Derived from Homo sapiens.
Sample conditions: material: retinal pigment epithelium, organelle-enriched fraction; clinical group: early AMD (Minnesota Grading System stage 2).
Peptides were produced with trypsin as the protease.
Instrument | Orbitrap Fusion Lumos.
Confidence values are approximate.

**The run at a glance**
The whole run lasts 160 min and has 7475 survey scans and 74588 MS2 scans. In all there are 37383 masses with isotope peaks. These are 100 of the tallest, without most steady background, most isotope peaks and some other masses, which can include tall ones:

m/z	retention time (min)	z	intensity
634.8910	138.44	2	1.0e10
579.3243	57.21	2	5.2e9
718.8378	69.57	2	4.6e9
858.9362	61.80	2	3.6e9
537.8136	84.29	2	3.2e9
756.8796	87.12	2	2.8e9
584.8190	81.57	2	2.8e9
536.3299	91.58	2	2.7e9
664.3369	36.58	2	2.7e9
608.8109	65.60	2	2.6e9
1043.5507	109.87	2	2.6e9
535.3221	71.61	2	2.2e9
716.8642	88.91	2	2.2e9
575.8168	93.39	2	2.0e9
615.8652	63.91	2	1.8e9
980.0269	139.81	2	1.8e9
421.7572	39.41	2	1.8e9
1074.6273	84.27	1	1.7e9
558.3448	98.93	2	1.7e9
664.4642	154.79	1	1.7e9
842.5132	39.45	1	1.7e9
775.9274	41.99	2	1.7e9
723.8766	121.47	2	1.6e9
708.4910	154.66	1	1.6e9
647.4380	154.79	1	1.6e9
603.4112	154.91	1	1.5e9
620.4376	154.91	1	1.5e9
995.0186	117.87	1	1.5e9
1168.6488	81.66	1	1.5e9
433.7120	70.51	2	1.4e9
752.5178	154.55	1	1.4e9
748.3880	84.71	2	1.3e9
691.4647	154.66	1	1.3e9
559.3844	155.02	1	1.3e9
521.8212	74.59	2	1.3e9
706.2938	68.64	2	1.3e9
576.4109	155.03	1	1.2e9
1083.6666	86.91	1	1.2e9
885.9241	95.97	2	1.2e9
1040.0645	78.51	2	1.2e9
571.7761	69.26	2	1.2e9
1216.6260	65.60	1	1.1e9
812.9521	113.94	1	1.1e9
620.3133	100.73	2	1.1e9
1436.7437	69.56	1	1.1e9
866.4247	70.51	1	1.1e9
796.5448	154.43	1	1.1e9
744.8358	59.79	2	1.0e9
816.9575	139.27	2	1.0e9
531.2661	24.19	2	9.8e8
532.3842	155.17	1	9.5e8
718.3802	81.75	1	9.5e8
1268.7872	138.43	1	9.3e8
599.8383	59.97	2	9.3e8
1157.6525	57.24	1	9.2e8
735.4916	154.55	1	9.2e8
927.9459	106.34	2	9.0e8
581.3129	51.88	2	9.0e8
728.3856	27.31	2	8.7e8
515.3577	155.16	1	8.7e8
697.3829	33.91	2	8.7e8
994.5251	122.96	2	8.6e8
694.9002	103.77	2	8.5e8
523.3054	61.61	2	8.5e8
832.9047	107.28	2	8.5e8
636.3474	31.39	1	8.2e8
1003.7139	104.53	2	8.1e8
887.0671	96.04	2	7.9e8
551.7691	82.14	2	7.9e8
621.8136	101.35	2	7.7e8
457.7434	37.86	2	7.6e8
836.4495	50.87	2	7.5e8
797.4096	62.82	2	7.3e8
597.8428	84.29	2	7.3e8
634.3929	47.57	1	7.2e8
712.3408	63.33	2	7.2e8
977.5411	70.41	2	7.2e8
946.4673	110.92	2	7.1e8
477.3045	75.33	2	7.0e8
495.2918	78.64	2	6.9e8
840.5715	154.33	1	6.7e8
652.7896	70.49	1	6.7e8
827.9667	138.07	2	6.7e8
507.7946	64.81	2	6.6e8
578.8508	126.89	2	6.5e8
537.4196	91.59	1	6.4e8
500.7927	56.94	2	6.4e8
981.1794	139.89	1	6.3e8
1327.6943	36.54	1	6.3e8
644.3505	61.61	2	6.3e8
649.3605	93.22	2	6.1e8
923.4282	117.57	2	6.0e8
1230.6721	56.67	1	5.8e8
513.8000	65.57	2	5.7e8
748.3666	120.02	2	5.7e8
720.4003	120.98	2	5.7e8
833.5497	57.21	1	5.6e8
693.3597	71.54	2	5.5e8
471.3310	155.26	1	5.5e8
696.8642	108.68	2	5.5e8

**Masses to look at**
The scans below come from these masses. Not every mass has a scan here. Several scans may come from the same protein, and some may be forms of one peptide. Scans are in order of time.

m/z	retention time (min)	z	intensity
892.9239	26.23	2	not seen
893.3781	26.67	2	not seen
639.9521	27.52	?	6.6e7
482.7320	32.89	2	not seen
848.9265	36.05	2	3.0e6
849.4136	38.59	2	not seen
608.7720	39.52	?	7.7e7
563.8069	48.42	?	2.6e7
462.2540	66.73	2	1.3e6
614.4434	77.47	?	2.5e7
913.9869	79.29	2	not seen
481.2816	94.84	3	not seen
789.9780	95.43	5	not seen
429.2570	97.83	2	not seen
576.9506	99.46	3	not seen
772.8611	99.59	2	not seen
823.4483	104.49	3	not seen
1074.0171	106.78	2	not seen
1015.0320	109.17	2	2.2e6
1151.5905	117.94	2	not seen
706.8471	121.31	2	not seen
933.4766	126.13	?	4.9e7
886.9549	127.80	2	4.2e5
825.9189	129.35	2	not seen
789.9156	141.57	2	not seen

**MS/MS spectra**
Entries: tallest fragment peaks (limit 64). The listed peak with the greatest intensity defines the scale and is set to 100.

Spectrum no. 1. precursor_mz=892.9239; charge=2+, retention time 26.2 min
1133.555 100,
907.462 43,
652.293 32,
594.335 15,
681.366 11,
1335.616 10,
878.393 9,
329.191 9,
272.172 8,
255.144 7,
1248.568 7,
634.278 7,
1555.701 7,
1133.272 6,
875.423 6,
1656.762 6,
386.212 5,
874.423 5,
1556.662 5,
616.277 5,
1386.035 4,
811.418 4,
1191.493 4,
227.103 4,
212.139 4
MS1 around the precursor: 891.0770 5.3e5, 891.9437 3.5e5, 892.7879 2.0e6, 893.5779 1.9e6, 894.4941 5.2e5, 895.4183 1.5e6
First choice: KTGYSDPEPESPPAPGR
Reliability: 0.98
From: Lipase maturation factor 1 (LMF1, Q96S06)
Interpreted peaks: b2-H2O at 212.139, internal-PE at 227.103, y3 at 329.191, y6 at 594.335, y12-NH3^2+ at 616.277, b6-H2O at 634.278, b6 at 652.293, y7 at 681.366, b8 at 878.393, y9 at 907.462, y11 at 1133.555, y13 at 1335.616, y15 at 1555.701, y16 at 1656.762

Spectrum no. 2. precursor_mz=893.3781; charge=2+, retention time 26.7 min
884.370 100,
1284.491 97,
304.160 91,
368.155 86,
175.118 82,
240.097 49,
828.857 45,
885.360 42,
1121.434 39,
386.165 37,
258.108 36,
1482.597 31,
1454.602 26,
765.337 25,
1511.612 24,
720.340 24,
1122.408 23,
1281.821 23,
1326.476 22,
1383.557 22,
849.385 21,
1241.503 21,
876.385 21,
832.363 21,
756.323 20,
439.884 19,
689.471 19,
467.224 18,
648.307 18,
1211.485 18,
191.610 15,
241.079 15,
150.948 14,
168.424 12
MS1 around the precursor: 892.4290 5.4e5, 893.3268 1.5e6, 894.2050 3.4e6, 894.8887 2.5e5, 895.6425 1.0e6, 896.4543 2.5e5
First choice: EQQVYC(+57.02)EEMREER
Reliability: 0.99
From: Mitofusin-2 (MFN2, O95140)
Interpreted peaks: y1 at 175.118, b2-H2O at 240.097, b2-NH3 at 241.079, b2 at 258.108, y2 at 304.160, b3-H2O at 368.155, b3 at 386.165, b4-H2O at 467.224, y5 at 720.340, y12^2+ at 828.857, y6-NH3 at 832.363, y6 at 849.385, precursor-H2O^2+ at 884.370, y8-NH3 at 1121.434, y9-NH3 at 1284.491, y10-NH3 at 1383.557, a11 at 1454.602, b11 at 1482.597, y11-NH3 at 1511.612

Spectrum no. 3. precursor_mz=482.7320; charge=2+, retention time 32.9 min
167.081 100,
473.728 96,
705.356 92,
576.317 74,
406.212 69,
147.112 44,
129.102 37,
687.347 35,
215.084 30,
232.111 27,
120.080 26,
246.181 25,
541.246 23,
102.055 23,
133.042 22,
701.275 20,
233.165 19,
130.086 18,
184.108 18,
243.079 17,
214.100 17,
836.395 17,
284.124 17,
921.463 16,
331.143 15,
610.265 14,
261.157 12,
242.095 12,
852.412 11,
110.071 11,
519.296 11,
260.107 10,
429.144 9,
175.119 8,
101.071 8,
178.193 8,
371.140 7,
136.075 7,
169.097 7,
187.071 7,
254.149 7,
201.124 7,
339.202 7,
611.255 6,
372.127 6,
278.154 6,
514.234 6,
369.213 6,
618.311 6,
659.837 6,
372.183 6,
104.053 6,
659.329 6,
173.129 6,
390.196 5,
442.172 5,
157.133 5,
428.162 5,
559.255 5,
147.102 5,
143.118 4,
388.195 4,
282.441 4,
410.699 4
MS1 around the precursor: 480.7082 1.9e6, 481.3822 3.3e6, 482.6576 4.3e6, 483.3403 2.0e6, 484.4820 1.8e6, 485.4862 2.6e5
First choice: QMEGIC(+57.02)VK
Reliability: 0.99
From: Protein disulfide isomerase CRELD1 (CRELD1, Q96HD1)
Interpreted peaks: a1 at 101.071, immonium E at 102.055, immonium M at 104.053, y1-H2O at 129.102, y1-NH3 at 130.086, immonium C(cam) at 133.042, y1 at 147.112, internal-EG at 187.071, a2 at 232.111, b2-H2O at 242.095, b2-NH3 at 243.079, y2 at 246.181, b2 at 260.107, internal-GIC(+57.02) at 331.143, b3-H2O at 371.140, y3 at 406.212, b4-H2O at 428.162, b4-NH3 at 429.144, precursor-H2O^2+ at 473.728, y4 at 519.296, b5-H2O at 541.246, b5 at 559.255, y5 at 576.317, y6-H2O at 687.347, b6-H2O at 701.275, y6 at 705.356, y7 at 836.395

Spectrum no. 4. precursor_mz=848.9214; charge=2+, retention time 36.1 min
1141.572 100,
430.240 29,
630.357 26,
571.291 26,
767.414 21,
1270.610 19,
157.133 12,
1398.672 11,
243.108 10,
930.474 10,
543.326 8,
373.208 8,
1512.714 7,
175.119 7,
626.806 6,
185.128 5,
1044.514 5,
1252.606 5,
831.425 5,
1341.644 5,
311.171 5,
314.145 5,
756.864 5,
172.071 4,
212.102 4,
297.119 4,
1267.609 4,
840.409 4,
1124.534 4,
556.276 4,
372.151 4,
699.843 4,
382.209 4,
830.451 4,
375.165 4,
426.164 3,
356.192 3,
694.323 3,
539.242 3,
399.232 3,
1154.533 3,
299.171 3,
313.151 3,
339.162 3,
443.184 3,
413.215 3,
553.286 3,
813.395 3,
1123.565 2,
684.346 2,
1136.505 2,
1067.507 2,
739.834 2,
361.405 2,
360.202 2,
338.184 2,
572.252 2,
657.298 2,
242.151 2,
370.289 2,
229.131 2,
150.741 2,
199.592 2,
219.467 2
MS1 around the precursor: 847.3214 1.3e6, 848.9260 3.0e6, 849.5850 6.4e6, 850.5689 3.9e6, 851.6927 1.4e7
First choice: ALNGAEPNYHSLPSAR
Reliability: 0.99
From: Ragulator complex protein LAMTOR1 (LAMTOR1, Q6IAA8)
Interpreted peaks: a2 at 157.133, internal-NG at 172.071, y1 at 175.119, b2 at 185.128, internal-PN at 212.102, y2-NH3 at 229.131, internal-NGA at 243.108, b3 at 299.171, b4-H2O at 338.184, b4-NH3 at 339.162, b4 at 356.192, internal-NGAE at 372.151, internal-PNY at 375.165, y4-NH3 at 413.215, y4 at 430.240, b6-NH3 at 539.242, y5 at 543.326, b6 at 556.276, y10^2+ at 571.291, y11-H2O^2+ at 626.806, y6 at 630.357, y13^2+ at 699.843, y14^2+ at 756.864, y7 at 767.414, y15^2+ at 813.395, precursor-NH3^2+ at 840.409, y8 at 930.474, y9 at 1044.514, y10-H2O at 1123.565, y10-NH3 at 1124.534, b11-H2O at 1136.505, y10 at 1141.572, b11 at 1154.533, y11-H2O at 1252.606, b12 at 1267.609, y11 at 1270.610, y12 at 1341.644, y13 at 1398.672, y14 at 1512.714

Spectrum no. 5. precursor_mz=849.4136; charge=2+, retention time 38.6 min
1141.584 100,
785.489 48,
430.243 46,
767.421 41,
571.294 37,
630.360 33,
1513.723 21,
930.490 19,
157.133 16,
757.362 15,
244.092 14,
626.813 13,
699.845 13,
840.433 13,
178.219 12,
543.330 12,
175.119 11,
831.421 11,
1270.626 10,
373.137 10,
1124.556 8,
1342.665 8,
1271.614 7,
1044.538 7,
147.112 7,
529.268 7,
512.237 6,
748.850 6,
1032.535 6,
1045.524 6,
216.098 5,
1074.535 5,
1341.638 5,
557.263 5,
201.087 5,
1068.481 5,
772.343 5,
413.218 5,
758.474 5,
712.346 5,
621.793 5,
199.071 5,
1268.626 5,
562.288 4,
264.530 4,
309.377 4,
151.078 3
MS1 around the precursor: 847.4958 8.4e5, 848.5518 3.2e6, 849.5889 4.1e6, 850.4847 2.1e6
Against scan 4, the neutral mass is about 0.98 Da heavier. Shared peaks include that scan's y5, y6, y7, y8, y10, y10^2+, y11 and y13^2+. Moved by the same mass, divided by the ion's charge: that scan's b6 to 557.263, y14 to 1513.723, y14^2+ to 757.362.
First choice: ALN(+0.98)GAEPNYHSLPSAR
Reliability: 0.99
From: Ragulator complex protein LAMTOR1 (LAMTOR1, Q6IAA8)
Interpreted peaks: a2 at 157.133, y1 at 175.119, internal-AE at 201.087, internal-N(+0.98)GA at 244.092, internal-N(+0.98)GAE at 373.137, y4-NH3 at 413.218, y4 at 430.243, a6 at 529.268, y5 at 543.330, b6 at 557.263, y10-H2O^2+ at 562.288, y10^2+ at 571.294, y11-H2O^2+ at 626.813, y6 at 630.360, y13^2+ at 699.845, internal-PNYHSL at 712.346, y14-NH3^2+ at 748.850, y14^2+ at 757.362, y7 at 767.421, y8 at 930.490, y9 at 1044.538, b10 at 1068.481, y10-NH3 at 1124.556, y10 at 1141.584, y11 at 1270.626, y14 at 1513.723

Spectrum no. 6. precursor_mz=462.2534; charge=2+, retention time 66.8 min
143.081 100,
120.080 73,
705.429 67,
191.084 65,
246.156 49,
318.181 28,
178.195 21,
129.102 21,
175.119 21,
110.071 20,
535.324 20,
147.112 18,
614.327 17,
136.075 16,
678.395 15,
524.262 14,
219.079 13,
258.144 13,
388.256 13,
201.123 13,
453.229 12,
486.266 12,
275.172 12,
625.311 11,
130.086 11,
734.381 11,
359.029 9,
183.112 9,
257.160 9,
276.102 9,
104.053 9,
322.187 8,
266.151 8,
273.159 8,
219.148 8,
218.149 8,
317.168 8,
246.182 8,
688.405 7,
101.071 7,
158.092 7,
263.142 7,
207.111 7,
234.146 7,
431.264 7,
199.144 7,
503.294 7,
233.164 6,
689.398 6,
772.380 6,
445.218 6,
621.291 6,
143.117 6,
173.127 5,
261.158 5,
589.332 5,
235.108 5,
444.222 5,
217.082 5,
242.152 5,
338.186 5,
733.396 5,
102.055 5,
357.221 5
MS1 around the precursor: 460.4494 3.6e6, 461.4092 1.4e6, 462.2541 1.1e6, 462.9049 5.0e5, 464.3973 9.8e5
First choice: SMGLFLQK
Reliability: 0.99
From: Squalene synthase (FDFT1, P37268)
Interpreted peaks: immonium Q at 101.071, immonium M at 104.053, immonium F at 120.080, y1-H2O at 129.102, y1-NH3 at 130.086, y1 at 147.112, a2 at 191.084, b2 at 219.079, y2-H2O at 257.160, y2-NH3 at 258.144, y2 at 275.172, b3 at 276.102, internal-GLF at 318.181, y3 at 388.256, internal-GLFL at 431.264, y4 at 535.324, y6-NH3 at 688.405, y6 at 705.429

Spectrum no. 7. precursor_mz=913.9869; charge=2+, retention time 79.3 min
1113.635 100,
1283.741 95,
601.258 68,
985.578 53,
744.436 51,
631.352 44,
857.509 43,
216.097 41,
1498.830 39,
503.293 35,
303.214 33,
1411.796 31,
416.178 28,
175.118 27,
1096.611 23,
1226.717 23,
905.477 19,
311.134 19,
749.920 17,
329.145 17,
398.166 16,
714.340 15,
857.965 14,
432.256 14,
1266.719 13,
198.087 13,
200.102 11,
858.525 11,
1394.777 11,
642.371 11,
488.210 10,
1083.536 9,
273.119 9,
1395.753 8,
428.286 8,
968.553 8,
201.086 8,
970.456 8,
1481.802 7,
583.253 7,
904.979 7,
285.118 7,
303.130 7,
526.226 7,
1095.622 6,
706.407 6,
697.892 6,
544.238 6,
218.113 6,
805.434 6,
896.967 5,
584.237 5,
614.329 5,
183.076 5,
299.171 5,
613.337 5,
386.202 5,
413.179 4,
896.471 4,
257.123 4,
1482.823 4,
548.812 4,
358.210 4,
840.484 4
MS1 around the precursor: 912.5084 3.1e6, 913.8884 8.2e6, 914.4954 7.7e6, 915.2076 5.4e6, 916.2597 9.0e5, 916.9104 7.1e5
First choice: (+42.01)-ASQSQGIQQLLQAEKR
Reliability: 0.99
From: V-type proton ATPase subunit G 1 (ATP6V1G1, O75348) (or a close relative)
Interpreted peaks: y1 at 175.118, b2-H2O at 183.076, internal-SQ-H2O at 198.087, internal-QA at 200.102, b2 at 201.086, internal-SQ at 216.097, internal-QQ at 257.123, internal-SQG at 273.119, internal-SQS-H2O at 285.118, internal-QGI at 299.171, internal-SQS at 303.130, y2 at 303.214, b3-H2O at 311.134, b3 at 329.145, internal-SQGI at 386.202, b4-H2O at 398.166, b4 at 416.178, y3 at 432.256, y4 at 503.293, b5-H2O at 526.226, b5 at 544.238, y9-NH3^2+ at 548.812, b6 at 601.258, y5-H2O at 613.337, y5-NH3 at 614.329, y5 at 631.352, y11^2+ at 642.371, y12-NH3^2+ at 697.892, y12^2+ at 706.407, b7 at 714.340, y6 at 744.436, y13^2+ at 749.920, y14-NH3^2+ at 805.434, precursor-H2O^2+ at 904.979, precursor-NH3^2+ at 905.477, y8-NH3 at 968.553, b9 at 970.456, y8 at 985.578, b10 at 1083.536, y9-H2O at 1095.622, y9-NH3 at 1096.611, y9 at 1113.635, y10 at 1226.717, y11-NH3 at 1266.719, y11 at 1283.741, y12-NH3 at 1394.777, y12 at 1411.796, y13-NH3 at 1481.802, y13 at 1498.830

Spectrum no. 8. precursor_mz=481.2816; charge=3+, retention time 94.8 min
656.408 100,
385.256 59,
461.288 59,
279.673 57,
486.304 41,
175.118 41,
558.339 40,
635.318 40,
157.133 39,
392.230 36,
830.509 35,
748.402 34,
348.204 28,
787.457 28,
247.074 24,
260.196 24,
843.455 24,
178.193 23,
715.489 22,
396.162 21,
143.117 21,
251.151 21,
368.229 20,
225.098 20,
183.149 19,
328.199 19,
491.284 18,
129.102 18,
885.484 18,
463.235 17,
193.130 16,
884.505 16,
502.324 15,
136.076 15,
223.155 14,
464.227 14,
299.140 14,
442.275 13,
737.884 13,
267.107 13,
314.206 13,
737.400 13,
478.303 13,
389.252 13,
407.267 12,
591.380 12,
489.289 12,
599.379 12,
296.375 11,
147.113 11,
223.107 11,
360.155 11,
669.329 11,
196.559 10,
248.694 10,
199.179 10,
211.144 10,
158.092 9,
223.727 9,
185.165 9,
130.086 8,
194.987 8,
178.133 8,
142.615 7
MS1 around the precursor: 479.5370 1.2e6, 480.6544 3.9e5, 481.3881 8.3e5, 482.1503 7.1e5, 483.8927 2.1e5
First choice: PIHLPPMGLTPLR
Reliability: 0.99
From: LYR motif-containing protein 1 (LYRM1, O43325)
Interpreted peaks: y1-NH3 at 158.092, y1 at 175.118, a2 at 183.149, y3^2+ at 193.130, b2 at 211.144, internal-IH-CO at 223.155, internal-IH at 251.151, b5^2+ at 279.673, b6^2+ at 328.199, b3 at 348.204, y3-NH3 at 368.229, y3 at 385.256, b4 at 461.288, y4 at 486.304, y9^2+ at 491.284, b5 at 558.339, y6 at 656.408, y7 at 787.457, b8 at 843.455, y8 at 884.505

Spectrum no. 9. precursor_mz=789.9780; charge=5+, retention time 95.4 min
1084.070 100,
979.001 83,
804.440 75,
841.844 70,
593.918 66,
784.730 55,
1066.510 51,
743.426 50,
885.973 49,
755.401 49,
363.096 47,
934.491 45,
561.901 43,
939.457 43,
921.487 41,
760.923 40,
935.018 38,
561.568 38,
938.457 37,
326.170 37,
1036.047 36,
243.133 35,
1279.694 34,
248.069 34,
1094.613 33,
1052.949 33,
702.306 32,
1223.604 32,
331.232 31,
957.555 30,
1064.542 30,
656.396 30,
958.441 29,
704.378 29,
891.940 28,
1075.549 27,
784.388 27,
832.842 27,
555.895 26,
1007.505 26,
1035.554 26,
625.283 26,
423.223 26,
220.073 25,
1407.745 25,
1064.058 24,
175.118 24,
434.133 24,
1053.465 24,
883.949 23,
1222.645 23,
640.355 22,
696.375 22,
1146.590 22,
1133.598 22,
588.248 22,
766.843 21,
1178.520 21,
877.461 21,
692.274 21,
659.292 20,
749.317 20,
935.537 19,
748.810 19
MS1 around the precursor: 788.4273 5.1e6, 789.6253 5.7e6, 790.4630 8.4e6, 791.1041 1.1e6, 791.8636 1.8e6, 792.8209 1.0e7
First choice: C(+57.02)SDAAGYPHATHDLEGPPLDAYSIQGQHTISPLDLAK
Reliability: 0.99
From: Poly(rC)-binding protein 1 (PCBP1, Q15365)
Interpreted peaks: a2 at 220.073, internal-LE at 243.133, b2 at 248.069, internal-PLD at 326.170, y3 at 331.232, b3 at 363.096, internal-PPLD at 423.223, b4 at 434.133, b16^3+ at 561.568, b16^3+ M+1 at 561.901, b17^3+ at 593.918, y12^2+ at 640.355, y6 at 656.396, internal-PHATHD at 659.292, b13^2+ at 692.274, b20^3+ at 702.306, y13^2+ at 704.378, y7 at 743.426, b14^2+ at 748.810, b14^2+ M+1 at 749.317, y21^3+ at 755.401, y14^2+ at 760.923, y15^2+ at 804.440, b16-H2O^2+ at 832.842, b16^2+ at 841.844, y16-NH3^2+ at 877.461, y16^2+ at 885.973, y17^2+ at 921.487, y9 at 957.555, y18^2+ at 979.001, y19^2+ at 1035.554, y19^2+ M+1 at 1036.047, b20^2+ at 1052.949, y20-NH3^2+ at 1075.549, y20^2+ at 1084.070, y10 at 1094.613, y12 at 1279.694, y13 at 1407.745

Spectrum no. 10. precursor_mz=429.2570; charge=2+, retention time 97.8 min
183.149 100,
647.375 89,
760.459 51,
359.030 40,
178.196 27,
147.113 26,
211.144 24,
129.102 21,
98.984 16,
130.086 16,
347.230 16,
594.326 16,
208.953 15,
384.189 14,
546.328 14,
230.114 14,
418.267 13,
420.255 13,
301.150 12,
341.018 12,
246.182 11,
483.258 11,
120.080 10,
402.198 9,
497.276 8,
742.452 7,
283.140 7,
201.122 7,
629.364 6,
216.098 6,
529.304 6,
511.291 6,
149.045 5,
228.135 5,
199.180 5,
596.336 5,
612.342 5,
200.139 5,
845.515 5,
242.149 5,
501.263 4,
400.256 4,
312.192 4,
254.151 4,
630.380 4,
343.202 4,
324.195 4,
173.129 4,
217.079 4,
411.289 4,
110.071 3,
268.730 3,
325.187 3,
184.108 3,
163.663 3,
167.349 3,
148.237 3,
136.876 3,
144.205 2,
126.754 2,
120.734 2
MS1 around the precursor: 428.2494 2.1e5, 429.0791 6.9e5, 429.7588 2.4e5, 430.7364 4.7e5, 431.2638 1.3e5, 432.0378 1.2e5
First choice: PLTQATVK
Reliability: 0.99
From: Dolichyl-diphosphooligosaccharide--protein glycosyltransferase subunit 2 (RPN2, P04844)
Interpreted peaks: y1-H2O at 129.102, y1-NH3 at 130.086, y1 at 147.113, a2 at 183.149, y4-NH3^2+ at 201.122, b2 at 211.144, internal-TQ at 230.114, y2 at 246.182, internal-TQA-H2O at 283.140, internal-TQA at 301.150, b3 at 312.192, y6^2+ at 324.195, y3 at 347.230, y4-H2O at 400.256, internal-TQAT at 402.198, y4 at 418.267, precursor-H2O^2+ at 420.255, b5 at 511.291, y5-NH3 at 529.304, y5 at 546.328, b6-H2O at 594.326, b6 at 612.342, y6-H2O at 629.364, y6 at 647.375, y7-H2O at 742.452, y7 at 760.459

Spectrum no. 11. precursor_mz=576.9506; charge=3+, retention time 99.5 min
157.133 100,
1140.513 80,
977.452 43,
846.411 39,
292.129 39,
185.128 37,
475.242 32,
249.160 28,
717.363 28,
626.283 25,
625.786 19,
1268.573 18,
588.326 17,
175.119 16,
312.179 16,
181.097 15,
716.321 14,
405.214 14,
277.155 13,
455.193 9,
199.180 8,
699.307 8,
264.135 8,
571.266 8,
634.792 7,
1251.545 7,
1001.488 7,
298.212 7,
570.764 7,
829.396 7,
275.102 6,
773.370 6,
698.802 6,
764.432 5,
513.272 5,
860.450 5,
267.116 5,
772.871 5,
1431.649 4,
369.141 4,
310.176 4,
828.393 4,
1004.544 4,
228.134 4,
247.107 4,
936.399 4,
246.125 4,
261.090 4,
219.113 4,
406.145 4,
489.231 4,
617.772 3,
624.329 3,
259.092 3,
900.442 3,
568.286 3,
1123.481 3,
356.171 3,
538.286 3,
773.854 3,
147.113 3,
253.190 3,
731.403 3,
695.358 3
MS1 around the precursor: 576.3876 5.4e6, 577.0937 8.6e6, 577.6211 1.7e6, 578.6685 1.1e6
First choice: AIIYQYMEEIYHR
Reliability: 0.99
From: Squalene synthase (FDFT1, P37268)
Interpreted peaks: a2 at 157.133, y1 at 175.119, b2 at 185.128, internal-IY-CO at 249.160, internal-EE at 259.092, internal-ME at 261.090, internal-YQ-CO at 264.135, internal-IY at 277.155, internal-YQ at 292.129, b3 at 298.212, y2 at 312.179, internal-IYQ at 405.214, internal-YQY at 455.193, y3 at 475.242, y7^2+ at 489.231, y8^2+ at 570.764, y8^2+ M+1 at 571.266, y4 at 588.326, y9-H2O^2+ at 625.786, y9-NH3^2+ at 626.283, y9^2+ at 634.792, y10^2+ at 716.321, y5 at 717.363, y11^2+ at 772.871, y11^2+ M+1 at 773.370, y6-H2O at 828.393, y6 at 846.411, y7 at 977.452, y8-NH3 at 1123.481, y8 at 1140.513, y9-NH3 at 1251.545, y9 at 1268.573, y10 at 1431.649

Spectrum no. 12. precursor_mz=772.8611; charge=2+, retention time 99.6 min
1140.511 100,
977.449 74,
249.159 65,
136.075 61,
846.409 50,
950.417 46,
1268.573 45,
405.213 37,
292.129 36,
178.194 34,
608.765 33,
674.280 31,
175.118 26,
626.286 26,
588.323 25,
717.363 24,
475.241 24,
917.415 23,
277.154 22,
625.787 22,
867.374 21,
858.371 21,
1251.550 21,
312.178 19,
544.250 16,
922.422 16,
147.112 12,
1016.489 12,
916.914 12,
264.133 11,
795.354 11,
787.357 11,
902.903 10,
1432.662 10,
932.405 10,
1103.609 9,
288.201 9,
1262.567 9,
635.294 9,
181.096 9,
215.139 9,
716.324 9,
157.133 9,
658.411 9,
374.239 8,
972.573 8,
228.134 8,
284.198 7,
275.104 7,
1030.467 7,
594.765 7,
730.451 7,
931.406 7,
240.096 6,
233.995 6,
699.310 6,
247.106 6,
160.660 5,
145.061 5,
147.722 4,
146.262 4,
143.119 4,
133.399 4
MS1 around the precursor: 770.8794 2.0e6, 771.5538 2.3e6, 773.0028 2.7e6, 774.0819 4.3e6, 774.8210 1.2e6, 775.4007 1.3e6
Relative to scan 11, the neutral mass is about 184.12 Da lighter. Shared peaks include that scan's y3, y4, y5, y6, y7, y8, y9 and y10^2+.
First choice: IYQYMEEIYHR
Reliability: 0.99
From: Squalene synthase (FDFT1, P37268)
Interpreted peaks: immonium Y at 136.075, y1 at 175.118, a2 at 249.159, internal-YQ-CO at 264.133, b2 at 277.154, internal-YQ at 292.129, y2 at 312.178, b3 at 405.213, y3 at 475.241, y4 at 588.323, y9-H2O^2+ at 625.787, y9-H2O^2+ M+1 at 626.286, b5 at 699.310, y10^2+ at 716.324, y5 at 717.363, y6 at 846.409, y7 at 977.449, y8 at 1140.511, y9-NH3 at 1251.550, y9 at 1268.573

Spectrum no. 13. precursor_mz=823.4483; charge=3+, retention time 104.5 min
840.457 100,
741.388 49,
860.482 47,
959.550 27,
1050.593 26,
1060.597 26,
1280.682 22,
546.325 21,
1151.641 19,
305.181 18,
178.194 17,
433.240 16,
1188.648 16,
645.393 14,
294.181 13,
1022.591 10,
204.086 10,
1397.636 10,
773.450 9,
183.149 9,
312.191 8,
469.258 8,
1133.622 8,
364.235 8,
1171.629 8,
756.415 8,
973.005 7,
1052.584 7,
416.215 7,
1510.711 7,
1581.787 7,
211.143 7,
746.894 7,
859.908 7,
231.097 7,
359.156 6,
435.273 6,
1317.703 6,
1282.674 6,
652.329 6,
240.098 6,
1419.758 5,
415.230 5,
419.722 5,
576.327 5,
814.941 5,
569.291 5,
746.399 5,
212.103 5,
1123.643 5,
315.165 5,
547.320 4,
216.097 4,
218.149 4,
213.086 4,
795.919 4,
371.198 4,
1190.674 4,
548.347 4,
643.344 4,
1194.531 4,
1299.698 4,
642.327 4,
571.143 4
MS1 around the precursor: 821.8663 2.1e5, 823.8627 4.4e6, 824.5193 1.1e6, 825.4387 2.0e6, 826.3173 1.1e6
First choice: VALRGEDVPLTEQTVSQVLQSAK
Reliability: 0.99
From: Coatomer subunit zeta-1 (COPZ1, P61923)
Interpreted peaks: internal-PL-CO at 183.149, internal-PL at 211.143, internal-TE-H2O at 213.086, internal-SQ at 216.097, y2 at 218.149, internal-TE at 231.097, internal-PLT-H2O at 294.181, y3 at 305.181, internal-PLT at 312.191, internal-VSQ at 315.165, internal-TEQ at 359.156, b7^2+ at 371.198, y4-H2O at 415.230, y4-NH3 at 416.215, y4 at 433.240, b9^2+ at 469.258, y5 at 546.325, internal-PLTEQ at 569.291, b11^2+ at 576.327, y6 at 645.393, b7 at 741.388, b14-H2O^2+ at 746.399, b14-H2O^2+ M+1 at 746.894, y7 at 773.450, b15-H2O^2+ at 795.919, y15^2+ at 814.941, b8 at 840.457, y8 at 860.482, y9 at 959.550, a10 at 1022.591, b10 at 1050.593, y10 at 1060.597, a11 at 1123.643, b11-H2O at 1133.622, b11 at 1151.641, y11-NH3 at 1171.629, y11 at 1188.648, b12 at 1280.682, y12-H2O at 1299.698, y12 at 1317.703

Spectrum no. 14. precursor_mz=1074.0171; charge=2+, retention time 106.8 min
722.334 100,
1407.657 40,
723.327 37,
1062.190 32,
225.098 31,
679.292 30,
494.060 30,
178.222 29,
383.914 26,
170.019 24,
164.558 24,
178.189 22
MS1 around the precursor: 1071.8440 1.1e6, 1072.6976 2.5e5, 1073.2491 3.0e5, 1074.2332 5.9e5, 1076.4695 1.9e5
First choice: HSTVLDIGEC(+57.02)LTVPDEFSK
Reliability: 0.60
From: Mitochondrial adenyl nucleotide antiporter SLC25A23 (SLC25A23, Q9BV35), if the peptide is right
Interpreted peaks: b2 at 225.098, y6 at 722.334

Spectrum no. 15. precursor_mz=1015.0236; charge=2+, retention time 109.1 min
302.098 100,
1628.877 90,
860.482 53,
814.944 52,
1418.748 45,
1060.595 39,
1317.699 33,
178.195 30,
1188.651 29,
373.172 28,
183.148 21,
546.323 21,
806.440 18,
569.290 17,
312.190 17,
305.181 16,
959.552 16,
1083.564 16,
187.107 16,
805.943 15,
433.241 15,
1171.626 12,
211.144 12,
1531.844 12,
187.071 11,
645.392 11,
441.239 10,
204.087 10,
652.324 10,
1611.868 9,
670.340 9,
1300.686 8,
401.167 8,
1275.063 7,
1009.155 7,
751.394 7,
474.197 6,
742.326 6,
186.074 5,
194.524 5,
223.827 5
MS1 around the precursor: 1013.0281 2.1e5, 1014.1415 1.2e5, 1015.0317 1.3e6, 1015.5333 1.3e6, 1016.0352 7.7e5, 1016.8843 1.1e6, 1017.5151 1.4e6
Compared with scan 13, the neutral mass is about 439.29 Da lighter. Recurring here: that scan's y5, y6, y8, y9, y10, y11, y12 and y15^2+. Shifted by that mass: that scan's b7 to 302.098 (b3 here), b8 to 401.167 (b4 here).
First choice: GEDVPLTEQTVSQVLQSAK
Reliability: 0.99
From: Coatomer subunit zeta-1 (COPZ1, P61923)
Interpreted peaks: internal-PL-CO at 183.148, b2 at 187.071, internal-VS at 187.107, internal-PL at 211.144, b3 at 302.098, y3 at 305.181, internal-PLT at 312.190, a4 at 373.172, b4 at 401.167, y4 at 433.241, y5 at 546.323, internal-PLTEQ at 569.290, y6 at 645.392, internal-PLTEQT at 670.340, y15-H2O^2+ at 805.943, y15-NH3^2+ at 806.440, y15^2+ at 814.944, y8 at 860.482, y9 at 959.552, y10 at 1060.595, y11-NH3 at 1171.626, y11 at 1188.651, y12 at 1317.699, y13 at 1418.748, y15-NH3 at 1611.868, y15 at 1628.877

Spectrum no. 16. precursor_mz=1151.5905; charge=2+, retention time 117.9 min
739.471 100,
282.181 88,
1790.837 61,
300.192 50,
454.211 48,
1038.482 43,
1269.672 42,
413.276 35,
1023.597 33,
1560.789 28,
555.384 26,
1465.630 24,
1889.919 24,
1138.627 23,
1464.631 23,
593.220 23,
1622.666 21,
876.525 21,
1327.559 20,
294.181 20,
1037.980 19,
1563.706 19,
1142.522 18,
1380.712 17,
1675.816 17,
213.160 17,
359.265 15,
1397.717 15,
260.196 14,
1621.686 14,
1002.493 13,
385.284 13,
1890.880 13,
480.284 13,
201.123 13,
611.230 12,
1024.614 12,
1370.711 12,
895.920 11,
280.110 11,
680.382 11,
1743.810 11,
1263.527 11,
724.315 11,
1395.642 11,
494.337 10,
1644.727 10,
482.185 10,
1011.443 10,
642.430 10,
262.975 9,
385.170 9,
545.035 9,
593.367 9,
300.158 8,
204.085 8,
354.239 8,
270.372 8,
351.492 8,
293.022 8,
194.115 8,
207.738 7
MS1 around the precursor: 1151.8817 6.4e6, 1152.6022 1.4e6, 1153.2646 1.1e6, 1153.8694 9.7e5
First choice: LSVLVDDYQMDFHPSPVVLK
Reliability: 0.99
From: Mitofusin-2 (MFN2, O95140)
Interpreted peaks: b2 at 201.123, internal-VL at 213.160, y2 at 260.196, b3-H2O at 282.181, b3 at 300.192, y3 at 359.265, a4 at 385.284, b4 at 413.276, internal-PSPVV at 480.284, b5-H2O at 494.337, y5 at 555.384, internal-PSPVVL at 593.367, y7 at 739.471, y8 at 876.525, y15^2+ at 895.920, y9 at 1023.597, y10 at 1138.627, y11 at 1269.672, y12-NH3 at 1380.712, y12 at 1397.717, y13 at 1560.789, b13 at 1563.706, y14 at 1675.816, y15 at 1790.837, y16 at 1889.919

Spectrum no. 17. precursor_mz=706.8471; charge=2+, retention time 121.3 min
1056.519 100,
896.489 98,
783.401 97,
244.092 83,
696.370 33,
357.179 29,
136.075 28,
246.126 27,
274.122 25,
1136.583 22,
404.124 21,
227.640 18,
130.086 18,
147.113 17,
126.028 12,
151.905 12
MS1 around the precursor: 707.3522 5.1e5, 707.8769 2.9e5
First choice: GGELC(+57.02)LSMASFLK
Reliability: 0.99
From: Acyl-coenzyme A thioesterase 1 (ACOT1, Q86TX2) (or a close relative)
Interpreted peaks: y1-NH3 at 130.086, y1 at 147.113, b3 at 244.092, internal-LC(+57.02)-CO at 246.126, internal-LC(+57.02) at 274.122, b4 at 357.179, y6 at 696.370, y7 at 783.401, y8 at 896.489, y9 at 1056.519

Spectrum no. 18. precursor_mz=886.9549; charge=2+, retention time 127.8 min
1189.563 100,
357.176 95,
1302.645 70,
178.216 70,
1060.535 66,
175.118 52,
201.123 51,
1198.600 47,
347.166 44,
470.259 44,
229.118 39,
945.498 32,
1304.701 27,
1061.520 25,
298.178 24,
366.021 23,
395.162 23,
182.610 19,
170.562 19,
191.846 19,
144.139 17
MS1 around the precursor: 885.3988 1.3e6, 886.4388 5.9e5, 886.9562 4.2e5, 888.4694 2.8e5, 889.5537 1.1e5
First choice: unassigned

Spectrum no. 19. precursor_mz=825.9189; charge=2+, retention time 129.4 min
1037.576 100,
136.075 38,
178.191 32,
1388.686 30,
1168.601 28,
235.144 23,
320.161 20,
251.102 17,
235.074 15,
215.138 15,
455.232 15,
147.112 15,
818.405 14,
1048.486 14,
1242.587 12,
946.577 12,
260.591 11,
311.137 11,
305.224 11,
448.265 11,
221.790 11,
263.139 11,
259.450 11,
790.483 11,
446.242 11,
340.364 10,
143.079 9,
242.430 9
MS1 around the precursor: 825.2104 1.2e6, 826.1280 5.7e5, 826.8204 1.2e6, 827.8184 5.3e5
First choice: VYGYMPLLYTQFR
Reliability: 0.90
From: Exostosin-like 3 (EXTL3, O43909)
Interpreted peaks: immonium Y at 136.075, a2 at 235.144, b2 at 263.139, b3 at 320.161, y8 at 1037.576, y9 at 1168.601, y11 at 1388.686

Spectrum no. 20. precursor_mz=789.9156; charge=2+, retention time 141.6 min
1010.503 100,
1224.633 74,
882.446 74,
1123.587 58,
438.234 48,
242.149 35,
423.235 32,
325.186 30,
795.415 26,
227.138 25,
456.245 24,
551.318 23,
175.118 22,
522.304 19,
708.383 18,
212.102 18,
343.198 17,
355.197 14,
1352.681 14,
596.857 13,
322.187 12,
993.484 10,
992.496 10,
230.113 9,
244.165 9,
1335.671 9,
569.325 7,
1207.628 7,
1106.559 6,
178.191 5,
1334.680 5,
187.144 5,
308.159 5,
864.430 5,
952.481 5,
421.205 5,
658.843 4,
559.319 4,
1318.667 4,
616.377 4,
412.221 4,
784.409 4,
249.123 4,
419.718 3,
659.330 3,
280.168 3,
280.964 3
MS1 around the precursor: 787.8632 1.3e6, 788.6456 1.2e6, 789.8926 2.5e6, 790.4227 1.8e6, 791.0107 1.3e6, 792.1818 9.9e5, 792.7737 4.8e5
First choice: (+42.01)-ALQTLQSSWVTFR
Reliability: 0.99
From: Phosphatidate cytidylyltransferase, mitochondrial (TAMM41, Q96BW9)
Interpreted peaks: y1 at 175.118, internal-QT-H2O at 212.102, b2 at 227.138, internal-QT at 230.113, internal-LQ at 242.149, internal-TF at 249.123, y2 at 322.187, internal-LQT-H2O at 325.186, internal-LQT at 343.198, b3 at 355.197, y3 at 423.235, b4-H2O at 438.234, b4 at 456.245, y4 at 522.304, b5-H2O at 551.318, b5 at 569.325, y5 at 708.383, y6 at 795.415, y7-H2O at 864.430, y7 at 882.446, y8-H2O at 992.496, y8-NH3 at 993.484, y8 at 1010.503, y9-NH3 at 1106.559, y9 at 1123.587, y10 at 1224.633, y11-H2O at 1334.680, y11-NH3 at 1335.671, y11 at 1352.681

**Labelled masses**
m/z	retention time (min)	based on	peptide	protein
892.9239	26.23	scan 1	KTGYSDPEPESPPAPGR	LMF1
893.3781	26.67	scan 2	EQQVYC(+57.02)EEMREER	MFN2
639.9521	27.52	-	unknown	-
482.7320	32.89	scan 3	QMEGIC(+57.02)VK	CRELD1
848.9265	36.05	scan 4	ALNGAEPNYHSLPSAR	LAMTOR1
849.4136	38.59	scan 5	ALN(+0.98)GAEPNYHSLPSAR	LAMTOR1
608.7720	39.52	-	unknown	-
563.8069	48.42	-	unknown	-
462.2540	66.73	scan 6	SMGLFLQK	FDFT1
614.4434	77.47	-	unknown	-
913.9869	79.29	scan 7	(+42.01)-ASQSQGIQQLLQAEKR	ATP6V1G1 (or a close relative)
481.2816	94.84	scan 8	PIHLPPMGLTPLR	LYRM1
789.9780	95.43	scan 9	C(+57.02)SDAAGYPHATHDLEGPPLDAYSIQGQHTISPLDLAK	PCBP1
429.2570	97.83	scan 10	PLTQATVK	RPN2
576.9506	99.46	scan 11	AIIYQYMEEIYHR	FDFT1
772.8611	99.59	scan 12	IYQYMEEIYHR	FDFT1
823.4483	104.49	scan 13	VALRGEDVPLTEQTVSQVLQSAK	COPZ1
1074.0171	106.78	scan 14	HSTVLDIGEC(+57.02)LTVPDEFSK (uncertain)	SLC25A23, if the peptide is right
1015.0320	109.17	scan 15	GEDVPLTEQTVSQVLQSAK	COPZ1
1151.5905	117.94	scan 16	LSVLVDDYQMDFHPSPVVLK	MFN2
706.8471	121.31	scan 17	GGELC(+57.02)LSMASFLK	ACOT1 (or a close relative)
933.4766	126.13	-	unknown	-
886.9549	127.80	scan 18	unknown	-
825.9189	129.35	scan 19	VYGYMPLLYTQFR	EXTL3
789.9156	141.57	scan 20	(+42.01)-ALQTLQSSWVTFR	TAMM41

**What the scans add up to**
- Scans 2 and 16: 2 peptides of Mitofusin-2 (MFN2, O95140). These scans cover residues 385-397 and 441-460 of its 757 residues.
- Scans 6, 11 and 12: 3 peptides of Squalene synthase (FDFT1, P37268). These scans cover residues 206-213 and 336-348 of its 417 residues.
- Scans 13 and 15: 2 peptides of Coatomer subunit zeta-1 (COPZ1, P61923). These scans cover residues 146-168 of its 177 residues.